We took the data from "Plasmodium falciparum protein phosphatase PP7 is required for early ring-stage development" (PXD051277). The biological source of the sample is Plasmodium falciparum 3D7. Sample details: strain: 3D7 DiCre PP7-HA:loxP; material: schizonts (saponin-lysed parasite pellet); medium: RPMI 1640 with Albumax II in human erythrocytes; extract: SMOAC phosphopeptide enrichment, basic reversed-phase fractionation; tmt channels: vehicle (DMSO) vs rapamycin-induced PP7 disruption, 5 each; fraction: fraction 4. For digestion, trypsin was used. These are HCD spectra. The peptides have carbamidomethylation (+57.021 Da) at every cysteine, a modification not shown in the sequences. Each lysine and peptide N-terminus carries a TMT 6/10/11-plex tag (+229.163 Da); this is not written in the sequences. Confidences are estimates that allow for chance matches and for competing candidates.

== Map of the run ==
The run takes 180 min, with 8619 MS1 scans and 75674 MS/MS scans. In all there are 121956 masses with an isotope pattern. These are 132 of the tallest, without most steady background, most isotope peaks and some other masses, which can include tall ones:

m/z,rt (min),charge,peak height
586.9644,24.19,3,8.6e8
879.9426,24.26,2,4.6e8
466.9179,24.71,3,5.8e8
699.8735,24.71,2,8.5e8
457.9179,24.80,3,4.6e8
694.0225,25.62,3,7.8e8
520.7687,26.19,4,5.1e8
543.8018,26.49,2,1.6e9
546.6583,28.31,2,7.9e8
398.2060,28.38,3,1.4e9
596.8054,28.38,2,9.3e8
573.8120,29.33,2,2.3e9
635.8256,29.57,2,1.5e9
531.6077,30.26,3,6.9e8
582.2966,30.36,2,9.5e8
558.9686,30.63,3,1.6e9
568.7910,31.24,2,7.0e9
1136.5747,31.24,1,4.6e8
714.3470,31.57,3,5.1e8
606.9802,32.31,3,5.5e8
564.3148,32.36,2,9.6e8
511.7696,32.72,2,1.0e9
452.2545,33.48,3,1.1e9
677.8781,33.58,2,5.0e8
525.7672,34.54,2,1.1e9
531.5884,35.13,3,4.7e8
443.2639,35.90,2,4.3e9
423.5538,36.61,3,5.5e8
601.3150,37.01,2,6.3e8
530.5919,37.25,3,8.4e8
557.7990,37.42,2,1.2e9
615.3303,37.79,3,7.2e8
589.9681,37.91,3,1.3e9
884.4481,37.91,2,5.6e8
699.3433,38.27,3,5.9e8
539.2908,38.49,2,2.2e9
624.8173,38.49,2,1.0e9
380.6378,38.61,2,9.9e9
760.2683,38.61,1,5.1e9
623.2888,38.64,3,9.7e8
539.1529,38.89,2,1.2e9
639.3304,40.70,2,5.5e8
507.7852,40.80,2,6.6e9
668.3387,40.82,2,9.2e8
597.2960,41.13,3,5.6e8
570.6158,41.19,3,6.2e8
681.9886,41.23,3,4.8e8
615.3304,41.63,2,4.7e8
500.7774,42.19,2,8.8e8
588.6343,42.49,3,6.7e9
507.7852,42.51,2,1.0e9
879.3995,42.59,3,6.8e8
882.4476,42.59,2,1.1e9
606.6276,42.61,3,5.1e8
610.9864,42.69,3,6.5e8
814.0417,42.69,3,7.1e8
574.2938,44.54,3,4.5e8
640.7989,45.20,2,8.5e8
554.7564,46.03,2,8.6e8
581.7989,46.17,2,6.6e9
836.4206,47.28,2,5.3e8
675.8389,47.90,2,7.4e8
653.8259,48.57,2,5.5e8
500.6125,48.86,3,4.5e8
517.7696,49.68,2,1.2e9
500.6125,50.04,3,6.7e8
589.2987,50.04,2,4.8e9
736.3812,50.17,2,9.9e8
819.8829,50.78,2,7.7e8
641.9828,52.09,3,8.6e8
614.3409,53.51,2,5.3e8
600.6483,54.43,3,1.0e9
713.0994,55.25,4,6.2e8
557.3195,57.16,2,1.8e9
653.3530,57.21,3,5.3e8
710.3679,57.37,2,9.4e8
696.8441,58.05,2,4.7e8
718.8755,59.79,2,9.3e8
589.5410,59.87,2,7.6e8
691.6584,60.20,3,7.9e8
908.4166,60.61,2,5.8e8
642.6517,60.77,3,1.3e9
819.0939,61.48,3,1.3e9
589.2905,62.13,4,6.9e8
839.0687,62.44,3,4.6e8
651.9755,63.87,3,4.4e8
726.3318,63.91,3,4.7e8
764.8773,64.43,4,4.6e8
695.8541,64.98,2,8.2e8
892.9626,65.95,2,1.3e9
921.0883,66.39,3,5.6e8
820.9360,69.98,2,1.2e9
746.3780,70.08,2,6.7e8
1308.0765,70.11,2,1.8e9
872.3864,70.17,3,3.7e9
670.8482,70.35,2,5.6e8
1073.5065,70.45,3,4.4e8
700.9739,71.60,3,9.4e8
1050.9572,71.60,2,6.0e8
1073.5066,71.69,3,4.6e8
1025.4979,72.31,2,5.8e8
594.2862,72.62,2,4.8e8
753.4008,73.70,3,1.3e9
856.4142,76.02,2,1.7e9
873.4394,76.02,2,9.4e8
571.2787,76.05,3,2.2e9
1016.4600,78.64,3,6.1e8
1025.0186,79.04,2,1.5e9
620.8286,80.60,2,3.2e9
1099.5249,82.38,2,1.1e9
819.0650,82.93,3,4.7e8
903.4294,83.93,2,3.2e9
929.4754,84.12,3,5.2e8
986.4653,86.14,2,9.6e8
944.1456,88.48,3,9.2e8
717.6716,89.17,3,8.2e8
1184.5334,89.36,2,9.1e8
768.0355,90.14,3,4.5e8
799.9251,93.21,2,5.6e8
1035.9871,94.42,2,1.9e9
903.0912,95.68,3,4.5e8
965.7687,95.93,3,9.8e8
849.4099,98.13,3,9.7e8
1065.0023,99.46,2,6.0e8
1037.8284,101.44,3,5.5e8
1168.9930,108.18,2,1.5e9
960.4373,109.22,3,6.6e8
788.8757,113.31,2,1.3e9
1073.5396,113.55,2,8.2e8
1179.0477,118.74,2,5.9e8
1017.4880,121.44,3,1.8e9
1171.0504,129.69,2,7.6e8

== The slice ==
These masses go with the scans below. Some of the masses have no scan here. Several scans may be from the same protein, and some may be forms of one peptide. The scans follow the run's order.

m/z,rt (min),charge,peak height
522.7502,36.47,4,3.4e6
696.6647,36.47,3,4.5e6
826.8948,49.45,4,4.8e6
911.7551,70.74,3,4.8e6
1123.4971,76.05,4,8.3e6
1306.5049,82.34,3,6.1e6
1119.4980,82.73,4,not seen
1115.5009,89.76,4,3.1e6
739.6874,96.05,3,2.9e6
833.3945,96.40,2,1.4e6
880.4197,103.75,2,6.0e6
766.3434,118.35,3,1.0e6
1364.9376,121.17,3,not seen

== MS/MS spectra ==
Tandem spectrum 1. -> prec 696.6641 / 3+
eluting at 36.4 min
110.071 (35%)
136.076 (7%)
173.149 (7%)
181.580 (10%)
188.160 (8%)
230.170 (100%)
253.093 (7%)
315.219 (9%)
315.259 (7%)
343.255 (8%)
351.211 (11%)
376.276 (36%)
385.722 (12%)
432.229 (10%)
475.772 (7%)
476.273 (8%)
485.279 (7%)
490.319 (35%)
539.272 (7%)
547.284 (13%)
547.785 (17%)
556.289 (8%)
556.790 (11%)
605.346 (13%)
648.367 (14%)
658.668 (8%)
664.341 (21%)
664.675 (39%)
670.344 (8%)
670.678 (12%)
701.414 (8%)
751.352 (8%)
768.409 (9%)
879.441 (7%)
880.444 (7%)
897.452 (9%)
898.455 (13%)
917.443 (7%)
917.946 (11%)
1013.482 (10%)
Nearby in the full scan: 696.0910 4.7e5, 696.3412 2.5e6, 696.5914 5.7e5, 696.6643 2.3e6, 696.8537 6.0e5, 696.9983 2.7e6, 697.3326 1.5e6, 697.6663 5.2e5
ID: ISRDS(ph)AHDEYDNK
P(correct): 99%
Runners-up: none
Source protein: RAVE complex protein Rav1 C-terminal domain-containing protein (PF3D7_0804500, A0A143ZZV5)
Ions assigned: {"230.17": "intact tag", "376.28": "y1", "110.07": "imm H", "490.32": "y2", "605.35": "y3", "547.28": "b8-H3PO4++", "385.72": "b5-H3PO4++", "351.21": "b4++", "768.41": "y4", "897.45": "y5", "701.41": "b4", "343.26": "b1", "136.08": "imm Y", "880.44": "y5-H2O isotope", "315.26": "a1", "879.44": "y5-H2O"}

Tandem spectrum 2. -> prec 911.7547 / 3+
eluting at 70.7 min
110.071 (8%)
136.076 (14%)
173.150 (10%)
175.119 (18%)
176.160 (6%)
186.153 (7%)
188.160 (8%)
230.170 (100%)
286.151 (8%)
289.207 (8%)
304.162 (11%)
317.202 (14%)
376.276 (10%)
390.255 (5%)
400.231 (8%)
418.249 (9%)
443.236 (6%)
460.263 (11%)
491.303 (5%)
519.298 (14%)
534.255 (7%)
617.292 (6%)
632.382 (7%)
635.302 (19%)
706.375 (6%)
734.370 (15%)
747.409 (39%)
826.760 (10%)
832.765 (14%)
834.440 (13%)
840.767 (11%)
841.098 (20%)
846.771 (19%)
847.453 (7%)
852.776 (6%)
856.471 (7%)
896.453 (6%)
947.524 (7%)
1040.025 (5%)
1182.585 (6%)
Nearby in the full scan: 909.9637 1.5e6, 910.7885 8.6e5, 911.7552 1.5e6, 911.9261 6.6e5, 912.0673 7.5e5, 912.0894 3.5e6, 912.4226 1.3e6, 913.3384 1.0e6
ID: STTLDSLYNKES(ph)S(ph)NDRER
P(correct): 40%
Runners-up: STTLDSLY(ph)NKES(ph)SNDRER, probability 30%; STTLDSLY(ph)NKESS(ph)NDRER, probability 30%
Source protein: RAVE complex protein Rav1 C-terminal domain-containing protein (PF3D7_0804500, A0A143ZZV5)
Ions assigned for the first candidate: {"230.17": "intact tag", "747.41": "b5", "175.12": "y1", "519.30": "b3", "317.20": "b1", "136.08": "imm Y", "834.44": "b6", "460.26": "y3", "304.16": "y2", "418.25": "b2", "286.15": "y2-H2O", "289.21": "a1", "947.52": "b7", "847.45": "b11-NH3++", "632.38": "b4", "443.24": "y3-NH3", "390.26": "a2", "491.30": "a3"}

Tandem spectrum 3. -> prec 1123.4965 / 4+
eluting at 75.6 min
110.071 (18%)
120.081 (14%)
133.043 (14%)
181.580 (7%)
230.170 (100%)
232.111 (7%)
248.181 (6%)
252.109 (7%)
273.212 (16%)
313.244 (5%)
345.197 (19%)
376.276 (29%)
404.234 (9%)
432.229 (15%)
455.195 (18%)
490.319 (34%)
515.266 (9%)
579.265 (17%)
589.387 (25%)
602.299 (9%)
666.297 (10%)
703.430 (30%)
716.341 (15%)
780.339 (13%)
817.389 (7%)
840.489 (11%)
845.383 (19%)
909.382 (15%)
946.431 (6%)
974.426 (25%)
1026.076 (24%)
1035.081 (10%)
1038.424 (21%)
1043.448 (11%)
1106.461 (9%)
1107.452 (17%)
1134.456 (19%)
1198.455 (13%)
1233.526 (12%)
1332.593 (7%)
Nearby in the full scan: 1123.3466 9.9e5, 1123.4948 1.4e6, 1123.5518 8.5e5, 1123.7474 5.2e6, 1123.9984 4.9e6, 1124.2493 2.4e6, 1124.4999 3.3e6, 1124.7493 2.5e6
ID: DSM(ox)SNEECVVFINNS(ph)DDEKYEDTNNM(ox)HNVNK
P(correct): 55%
Runners-up: DSM(ox)SNEECVVFINNSDDEKYEDT(ph)NNM(ox)HNVNK, probability 20%; DSM(ox)SNEECVVFINNSDDEKY(ph)EDTNNM(ox)HNVNK, probability 10%
Source protein: RAVE complex protein Rav1 C-terminal domain-containing protein (PF3D7_0804500, A0A143ZZV5)
Ions assigned for the first candidate: {"230.17": "intact tag", "490.32": "y2", "703.43": "y4", "376.28": "y1", "589.39": "y3", "974.43": "b7-CH4SO", "1038.42": "b7", "845.38": "b6-CH4SO", "1134.46": "b8-CH4SO", "345.20": "b1", "110.07": "imm H", "579.27": "b3", "716.34": "y10++", "432.23": "b2", "909.38": "b6", "120.08": "imm F", "133.04": "imm C(cam)", "1198.46": "b8", "780.34": "b5", "1233.53": "b9-CH4SO", "840.49": "y5", "666.30": "b4", "404.23": "a2", "515.27": "b3-CH4SO", "602.30": "b4-CH4SO", "1332.59": "b10-CH4SO", "252.11": "HN internal"}

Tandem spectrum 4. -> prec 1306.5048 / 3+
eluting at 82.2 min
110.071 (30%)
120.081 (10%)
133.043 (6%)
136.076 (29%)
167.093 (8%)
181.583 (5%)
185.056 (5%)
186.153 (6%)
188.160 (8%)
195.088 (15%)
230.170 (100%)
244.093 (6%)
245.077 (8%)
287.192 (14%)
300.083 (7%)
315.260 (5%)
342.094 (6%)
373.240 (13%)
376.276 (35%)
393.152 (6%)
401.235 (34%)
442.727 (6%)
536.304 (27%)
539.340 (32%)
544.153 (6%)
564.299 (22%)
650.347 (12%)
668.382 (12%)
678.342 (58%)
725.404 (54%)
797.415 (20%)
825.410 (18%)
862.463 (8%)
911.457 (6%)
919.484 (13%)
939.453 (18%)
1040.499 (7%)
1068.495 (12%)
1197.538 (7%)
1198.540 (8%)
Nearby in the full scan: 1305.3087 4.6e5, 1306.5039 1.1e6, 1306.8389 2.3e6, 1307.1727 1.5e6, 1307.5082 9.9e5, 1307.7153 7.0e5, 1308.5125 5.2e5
ID: GNYNFNEECAYDDS(ph)DEDDEYEDGHGEYK
P(correct): 40%
Runners-up: GNYNFNEECAYDDSDEDDEY(ph)EDGHGEYK, probability 40%; GNYNFNEECAY(ph)DDSDEDDEYEDGHGEYK, probability 15%
Source protein: RAVE complex protein Rav1 C-terminal domain-containing protein (PF3D7_0804500, A0A143ZZV5)
Ions assigned for the first candidate: {"230.17": "intact tag", "678.34": "b4", "725.40": "y4", "376.28": "y1", "401.24": "b2", "539.34": "y2", "110.07": "imm H", "136.08": "imm Y", "536.30": "a3", "564.30": "b3", "797.42": "a5", "939.45": "b6", "825.41": "b5", "195.09": "GH internal", "287.19": "b1", "373.24": "a2", "919.48": "y6", "668.38": "y3", "650.35": "a4", "1068.50": "b7", "120.08": "imm F", "167.09": "GH-CO internal", "862.46": "y5", "1198.54": "b8 isotope", "245.08": "DE internal", "1197.54": "b8", "1040.50": "a7", "911.46": "a6", "133.04": "imm C(cam)", "244.09": "NE internal"}

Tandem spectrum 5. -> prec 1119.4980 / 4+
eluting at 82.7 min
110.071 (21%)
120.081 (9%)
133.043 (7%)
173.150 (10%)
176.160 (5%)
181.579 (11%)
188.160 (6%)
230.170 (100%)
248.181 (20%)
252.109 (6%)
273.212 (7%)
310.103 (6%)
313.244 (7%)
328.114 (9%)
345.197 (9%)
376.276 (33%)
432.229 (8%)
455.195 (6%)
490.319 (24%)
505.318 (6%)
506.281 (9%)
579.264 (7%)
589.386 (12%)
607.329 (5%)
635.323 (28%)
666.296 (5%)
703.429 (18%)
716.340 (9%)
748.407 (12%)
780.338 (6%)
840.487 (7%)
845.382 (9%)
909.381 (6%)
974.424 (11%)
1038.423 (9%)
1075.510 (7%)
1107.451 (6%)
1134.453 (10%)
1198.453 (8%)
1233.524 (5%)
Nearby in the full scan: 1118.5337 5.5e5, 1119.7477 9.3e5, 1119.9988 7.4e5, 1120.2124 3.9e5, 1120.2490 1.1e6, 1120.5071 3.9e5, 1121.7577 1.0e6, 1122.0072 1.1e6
ID: DSM(ox)SNEECVVFINNS(ph)DDEKYEDTNNMHNVNK
P(correct): 45%
Runners-up: DSM(ox)SNEECVVFINNSDDEKYEDT(ph)NNMHNVNK, probability 30%; DSM(ox)SNEECVVFINNSDDEKY(ph)EDTNNMHNVNK, probability 15%
Source protein: RAVE complex protein Rav1 C-terminal domain-containing protein (PF3D7_0804500, A0A143ZZV5)
Ions assigned for the first candidate: {"230.17": "intact tag", "376.28": "y1", "490.32": "y2", "110.07": "imm H", "703.43": "y4", "589.39": "y3", "974.42": "b7-CH4SO", "1134.45": "b8-CH4SO", "120.08": "imm F", "1038.42": "b7", "845.38": "b6-CH4SO", "716.34": "b5-CH4SO", "345.20": "b1", "1198.45": "b8", "432.23": "b2", "579.26": "b3", "133.04": "imm C(cam)", "840.49": "y5", "909.38": "b6", "780.34": "b5", "1233.52": "b9-CH4SO", "666.30": "b4"}

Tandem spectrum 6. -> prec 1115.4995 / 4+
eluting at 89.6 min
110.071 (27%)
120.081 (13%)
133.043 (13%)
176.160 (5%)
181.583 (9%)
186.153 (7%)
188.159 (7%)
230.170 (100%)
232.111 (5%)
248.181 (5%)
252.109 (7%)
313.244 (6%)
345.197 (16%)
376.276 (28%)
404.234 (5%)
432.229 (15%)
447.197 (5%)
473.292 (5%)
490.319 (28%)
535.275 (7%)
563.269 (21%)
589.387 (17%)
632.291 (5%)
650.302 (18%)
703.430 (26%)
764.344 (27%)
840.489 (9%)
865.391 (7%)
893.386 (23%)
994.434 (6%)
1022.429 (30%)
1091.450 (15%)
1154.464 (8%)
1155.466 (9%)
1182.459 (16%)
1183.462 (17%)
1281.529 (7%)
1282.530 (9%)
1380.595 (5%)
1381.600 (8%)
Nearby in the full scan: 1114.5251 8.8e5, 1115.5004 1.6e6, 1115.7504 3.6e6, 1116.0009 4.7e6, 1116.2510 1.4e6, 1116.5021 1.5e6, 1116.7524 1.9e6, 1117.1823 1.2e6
ID: DSMSNEECVVFINNS(ph)DDEKYEDTNNMHNVNK
P(correct): 55%
Runners-up: DSMSNEECVVFINNSDDEKYEDT(ph)NNMHNVNK, probability 30%; DSMSNEECVVFINNSDDEKY(ph)EDTNNMHNVNK, probability 10%
Source protein: RAVE complex protein Rav1 C-terminal domain-containing protein (PF3D7_0804500, A0A143ZZV5)
Ions assigned for the first candidate: {"230.17": "intact tag", "1022.43": "b7", "490.32": "y2", "376.28": "y1", "764.34": "b5", "110.07": "imm H", "703.43": "y4", "893.39": "b6", "563.27": "b3", "650.30": "b4", "1183.46": "b8 isotope", "589.39": "y3", "345.20": "b1", "1182.46": "b8", "432.23": "b2", "133.04": "imm C(cam)", "120.08": "imm F", "840.49": "y5", "1282.53": "b9 isotope", "1155.47": "a8 isotope", "1154.46": "a8", "252.11": "HN internal", "535.28": "a3", "1281.53": "b9", "865.39": "a6", "994.43": "a7", "632.29": "b4-H2O", "1380.60": "b10", "404.23": "a2", "473.29": "y2-NH3"}

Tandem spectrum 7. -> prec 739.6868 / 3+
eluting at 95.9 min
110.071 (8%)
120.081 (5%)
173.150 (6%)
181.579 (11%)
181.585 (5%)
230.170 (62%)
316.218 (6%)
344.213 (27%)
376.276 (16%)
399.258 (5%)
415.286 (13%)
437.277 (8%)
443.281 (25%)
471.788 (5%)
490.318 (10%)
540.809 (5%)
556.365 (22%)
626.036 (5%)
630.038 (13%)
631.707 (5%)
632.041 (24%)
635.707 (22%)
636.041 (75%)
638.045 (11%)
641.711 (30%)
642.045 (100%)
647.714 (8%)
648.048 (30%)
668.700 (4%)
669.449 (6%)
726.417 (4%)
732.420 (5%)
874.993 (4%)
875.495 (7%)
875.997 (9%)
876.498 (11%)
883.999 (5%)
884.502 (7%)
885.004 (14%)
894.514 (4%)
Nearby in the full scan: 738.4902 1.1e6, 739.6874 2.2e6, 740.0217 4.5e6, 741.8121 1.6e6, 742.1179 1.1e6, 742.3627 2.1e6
ID: NVLLS(ph)SSS(ph)S(ph)LNRNK
P(correct): 25%
Runners-up: NVLLS(ph)S(ph)SSS(ph)LNRNK, probability 20%; NVLLSS(ph)SS(ph)S(ph)LNRNK, probability 15%; NVLLSS(ph)S(ph)SS(ph)LNRNK, probability 10%
Source protein: RAVE complex protein Rav1 C-terminal domain-containing protein (PF3D7_0804500, A0A143ZZV5), if the peptide is right
Ions assigned for the first candidate: {"230.17": "intact tag", "344.21": "b1", "443.28": "b2", "556.37": "b3", "376.28": "y1", "415.29": "a2", "490.32": "y2", "437.28": "y5++", "316.22": "a1", "669.45": "b4", "471.79": "y6-H3PO4++"}

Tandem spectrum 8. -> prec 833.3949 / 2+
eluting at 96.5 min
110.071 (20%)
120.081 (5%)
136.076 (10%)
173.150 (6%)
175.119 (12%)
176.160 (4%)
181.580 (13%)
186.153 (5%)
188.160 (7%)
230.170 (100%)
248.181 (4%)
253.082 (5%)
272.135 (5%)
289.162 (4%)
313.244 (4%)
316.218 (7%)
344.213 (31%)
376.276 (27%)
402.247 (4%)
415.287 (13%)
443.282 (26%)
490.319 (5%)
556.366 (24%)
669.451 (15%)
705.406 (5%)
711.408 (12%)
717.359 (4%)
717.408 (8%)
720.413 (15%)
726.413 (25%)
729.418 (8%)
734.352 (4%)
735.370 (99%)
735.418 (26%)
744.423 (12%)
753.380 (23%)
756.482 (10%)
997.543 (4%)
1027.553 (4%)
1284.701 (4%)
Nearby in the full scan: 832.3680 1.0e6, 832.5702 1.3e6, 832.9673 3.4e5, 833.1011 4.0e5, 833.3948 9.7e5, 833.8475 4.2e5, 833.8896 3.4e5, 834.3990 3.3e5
ID: NVLLSS(ph)S(ph)SSLNR
P(correct): 20%
Runners-up: NVLLSSS(ph)S(ph)SLNR, probability 15%; NVLLSS(ph)SS(ph)SLNR, probability 15%; NVLLSSS(ph)SS(ph)LNR, probability 15%
Source protein: RAVE complex protein Rav1 C-terminal domain-containing protein (PF3D7_0804500, A0A143ZZV5), if the peptide is right
Ions assigned for the first candidate: {"230.17": "intact tag", "344.21": "b1", "443.28": "b2", "556.37": "b3", "669.45": "b4", "415.29": "a2", "175.12": "y1", "756.48": "b5", "316.22": "a1", "272.14": "y2-NH3", "289.16": "y2", "402.25": "y3"}

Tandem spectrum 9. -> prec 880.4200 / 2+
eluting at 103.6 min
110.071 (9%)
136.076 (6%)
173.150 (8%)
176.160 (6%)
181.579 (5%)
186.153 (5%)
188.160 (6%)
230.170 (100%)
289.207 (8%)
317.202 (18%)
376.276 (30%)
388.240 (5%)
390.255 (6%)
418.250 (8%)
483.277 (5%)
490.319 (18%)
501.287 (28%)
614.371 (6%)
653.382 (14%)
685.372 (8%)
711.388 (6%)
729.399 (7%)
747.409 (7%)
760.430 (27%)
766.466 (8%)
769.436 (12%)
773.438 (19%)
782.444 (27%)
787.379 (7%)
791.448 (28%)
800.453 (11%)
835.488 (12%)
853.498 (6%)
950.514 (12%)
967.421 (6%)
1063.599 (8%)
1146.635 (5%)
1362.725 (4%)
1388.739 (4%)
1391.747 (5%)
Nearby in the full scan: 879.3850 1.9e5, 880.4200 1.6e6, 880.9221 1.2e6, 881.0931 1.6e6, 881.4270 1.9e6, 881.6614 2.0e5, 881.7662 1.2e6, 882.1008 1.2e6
ID: STT(ph)LDS(ph)LYNK
P(correct): 95%
Runners-up: none
Source protein: RAVE complex protein Rav1 C-terminal domain-containing protein (PF3D7_0804500, A0A143ZZV5)
Ions assigned: {"230.17": "intact tag", "376.28": "y1", "501.29": "b3-H3PO4", "317.20": "b1", "490.32": "y2", "653.38": "y3", "835.49": "y5-H3PO4", "950.51": "y6-H3PO4", "418.25": "b2", "1063.60": "y7-H3PO4", "766.47": "y4", "289.21": "a1", "729.40": "b5-H3PO4", "136.08": "imm Y", "614.37": "b4-H3PO4", "390.26": "a2"}

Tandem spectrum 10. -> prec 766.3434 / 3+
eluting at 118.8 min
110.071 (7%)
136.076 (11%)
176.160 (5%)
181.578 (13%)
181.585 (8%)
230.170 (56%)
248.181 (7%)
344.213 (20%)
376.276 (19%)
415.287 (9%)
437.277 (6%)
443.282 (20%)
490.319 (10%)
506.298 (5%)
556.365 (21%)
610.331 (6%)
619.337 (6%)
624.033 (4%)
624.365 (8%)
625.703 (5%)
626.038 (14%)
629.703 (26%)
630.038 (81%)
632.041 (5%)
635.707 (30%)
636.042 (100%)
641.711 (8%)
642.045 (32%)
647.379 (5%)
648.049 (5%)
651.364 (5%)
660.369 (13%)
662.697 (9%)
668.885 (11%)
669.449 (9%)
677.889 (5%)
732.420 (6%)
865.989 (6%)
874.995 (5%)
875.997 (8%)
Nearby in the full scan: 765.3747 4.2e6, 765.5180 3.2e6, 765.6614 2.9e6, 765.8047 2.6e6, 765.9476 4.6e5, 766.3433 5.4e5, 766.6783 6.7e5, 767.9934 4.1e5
ID: NVLLS(ph)S(ph)SS(ph)S(ph)LNRNK
P(correct): 25%
Runners-up: NVLLS(ph)S(ph)S(ph)SS(ph)LNRNK, probability 20%; NVLLS(ph)S(ph)S(ph)S(ph)SLNRNK, probability 20%; NVLLS(ph)SS(ph)S(ph)S(ph)LNRNK, probability 15%
Source protein: RAVE complex protein Rav1 C-terminal domain-containing protein (PF3D7_0804500, A0A143ZZV5), if the peptide is right
Ions assigned for the first candidate: {"230.17": "intact tag", "556.37": "b3", "344.21": "b1", "443.28": "b2", "376.28": "y1", "490.32": "y2", "669.45": "b4", "415.29": "a2", "437.28": "y5++"}

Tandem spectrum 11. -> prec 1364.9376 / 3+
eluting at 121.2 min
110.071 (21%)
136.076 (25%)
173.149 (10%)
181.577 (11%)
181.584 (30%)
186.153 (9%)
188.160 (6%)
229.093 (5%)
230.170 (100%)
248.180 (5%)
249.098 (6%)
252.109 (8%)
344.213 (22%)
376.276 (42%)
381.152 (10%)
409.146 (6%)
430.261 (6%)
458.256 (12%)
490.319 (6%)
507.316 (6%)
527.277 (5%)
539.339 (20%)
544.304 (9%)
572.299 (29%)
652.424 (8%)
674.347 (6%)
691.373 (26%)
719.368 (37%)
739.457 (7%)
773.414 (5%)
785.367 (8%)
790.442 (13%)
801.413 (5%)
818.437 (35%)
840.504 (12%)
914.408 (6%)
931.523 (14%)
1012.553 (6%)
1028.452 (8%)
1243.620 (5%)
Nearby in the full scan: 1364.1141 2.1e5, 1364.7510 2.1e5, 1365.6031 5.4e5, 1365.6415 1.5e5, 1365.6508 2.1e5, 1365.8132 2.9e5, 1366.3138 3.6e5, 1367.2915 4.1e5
ID: NNNFVLS(ph)S(ph)NQLDYINEHNNNDACGDTSLYK with an M+1 precursor
P(correct): 50%
Runners-up: NNNFVLS(ph)SNQLDY(ph)INEHNNNDACGDTSLYK with an M+1 precursor, probability 20%; NNNFVLSS(ph)NQLDY(ph)INEHNNNDACGDTSLYK with an M+1 precursor, probability 15%
Source protein: RAVE complex protein Rav1 C-terminal domain-containing protein (PF3D7_0804500, A0A143ZZV5)
Ions assigned for the first candidate: {"230.17": "intact tag", "376.28": "y1", "719.37": "b4", "818.44": "b5", "572.30": "b3", "691.37": "a4", "136.08": "imm Y", "344.21": "b1", "110.07": "imm H", "539.34": "y2", "931.52": "b6", "790.44": "a5", "840.50": "y5", "458.26": "b2", "381.15": "NEH internal", "544.30": "a3", "252.11": "HN internal", "652.42": "y3", "739.46": "y4", "430.26": "a2", "1012.55": "y7", "801.41": "b5-NH3", "229.09": "NN internal", "1243.62": "y9"}

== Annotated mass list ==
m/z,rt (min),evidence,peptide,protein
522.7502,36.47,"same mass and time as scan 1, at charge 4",ISRDS(ph)AHDEYDNK,RAVE complex protein Rav1 C-terminal domain-containing protein (A0A143ZZV5)
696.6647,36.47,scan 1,ISRDS(ph)AHDEYDNK,RAVE complex protein Rav1 C-terminal domain-containing protein (A0A143ZZV5)
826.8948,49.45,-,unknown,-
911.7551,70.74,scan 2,STTLDSLYNKES(ph)S(ph)NDRER (site uncertain),RAVE complex protein Rav1 C-terminal domain-containing protein (A0A143ZZV5)
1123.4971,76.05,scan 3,DSM(ox)SNEECVVFINNS(ph)DDEKYEDTNNM(ox)HNVNK (site uncertain),RAVE complex protein Rav1 C-terminal domain-containing protein (A0A143ZZV5)
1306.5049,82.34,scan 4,GNYNFNEECAYDDS(ph)DEDDEYEDGHGEYK (site uncertain),RAVE complex protein Rav1 C-terminal domain-containing protein (A0A143ZZV5)
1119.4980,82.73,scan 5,DSM(ox)SNEECVVFINNS(ph)DDEKYEDTNNMHNVNK (site uncertain),RAVE complex protein Rav1 C-terminal domain-containing protein (A0A143ZZV5)
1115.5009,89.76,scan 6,DSMSNEECVVFINNS(ph)DDEKYEDTNNMHNVNK (site uncertain),RAVE complex protein Rav1 C-terminal domain-containing protein (A0A143ZZV5)
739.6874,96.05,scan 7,NVLLS(ph)SSS(ph)S(ph)LNRNK (only a guess),"RAVE complex protein Rav1 C-terminal domain-containing protein (A0A143ZZV5), if the peptide is right"
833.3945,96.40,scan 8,NVLLSS(ph)S(ph)SSLNR (only a guess),"RAVE complex protein Rav1 C-terminal domain-containing protein (A0A143ZZV5), if the peptide is right"
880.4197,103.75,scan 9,STT(ph)LDS(ph)LYNK,RAVE complex protein Rav1 C-terminal domain-containing protein (A0A143ZZV5)
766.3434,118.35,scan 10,NVLLS(ph)S(ph)SS(ph)S(ph)LNRNK (only a guess),"RAVE complex protein Rav1 C-terminal domain-containing protein (A0A143ZZV5), if the peptide is right"
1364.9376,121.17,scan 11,NNNFVLS(ph)S(ph)NQLDYINEHNNNDACGDTSLYK with an M+1 precursor (site uncertain),RAVE complex protein Rav1 C-terminal domain-containing protein (A0A143ZZV5)

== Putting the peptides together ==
- Scans 1, 2, 3, 4, 5, 6, 9 and 11: 6 peptides of RAVE complex protein Rav1 C-terminal domain-containing protein (PF3D7_0804500, A0A143ZZV5). These scans cover residues 12-24, 352-369, 1064-1093, 1391-1418 and 1526-1556 of its 6034 residues. Scans 7, 8 and 10 may belong here too.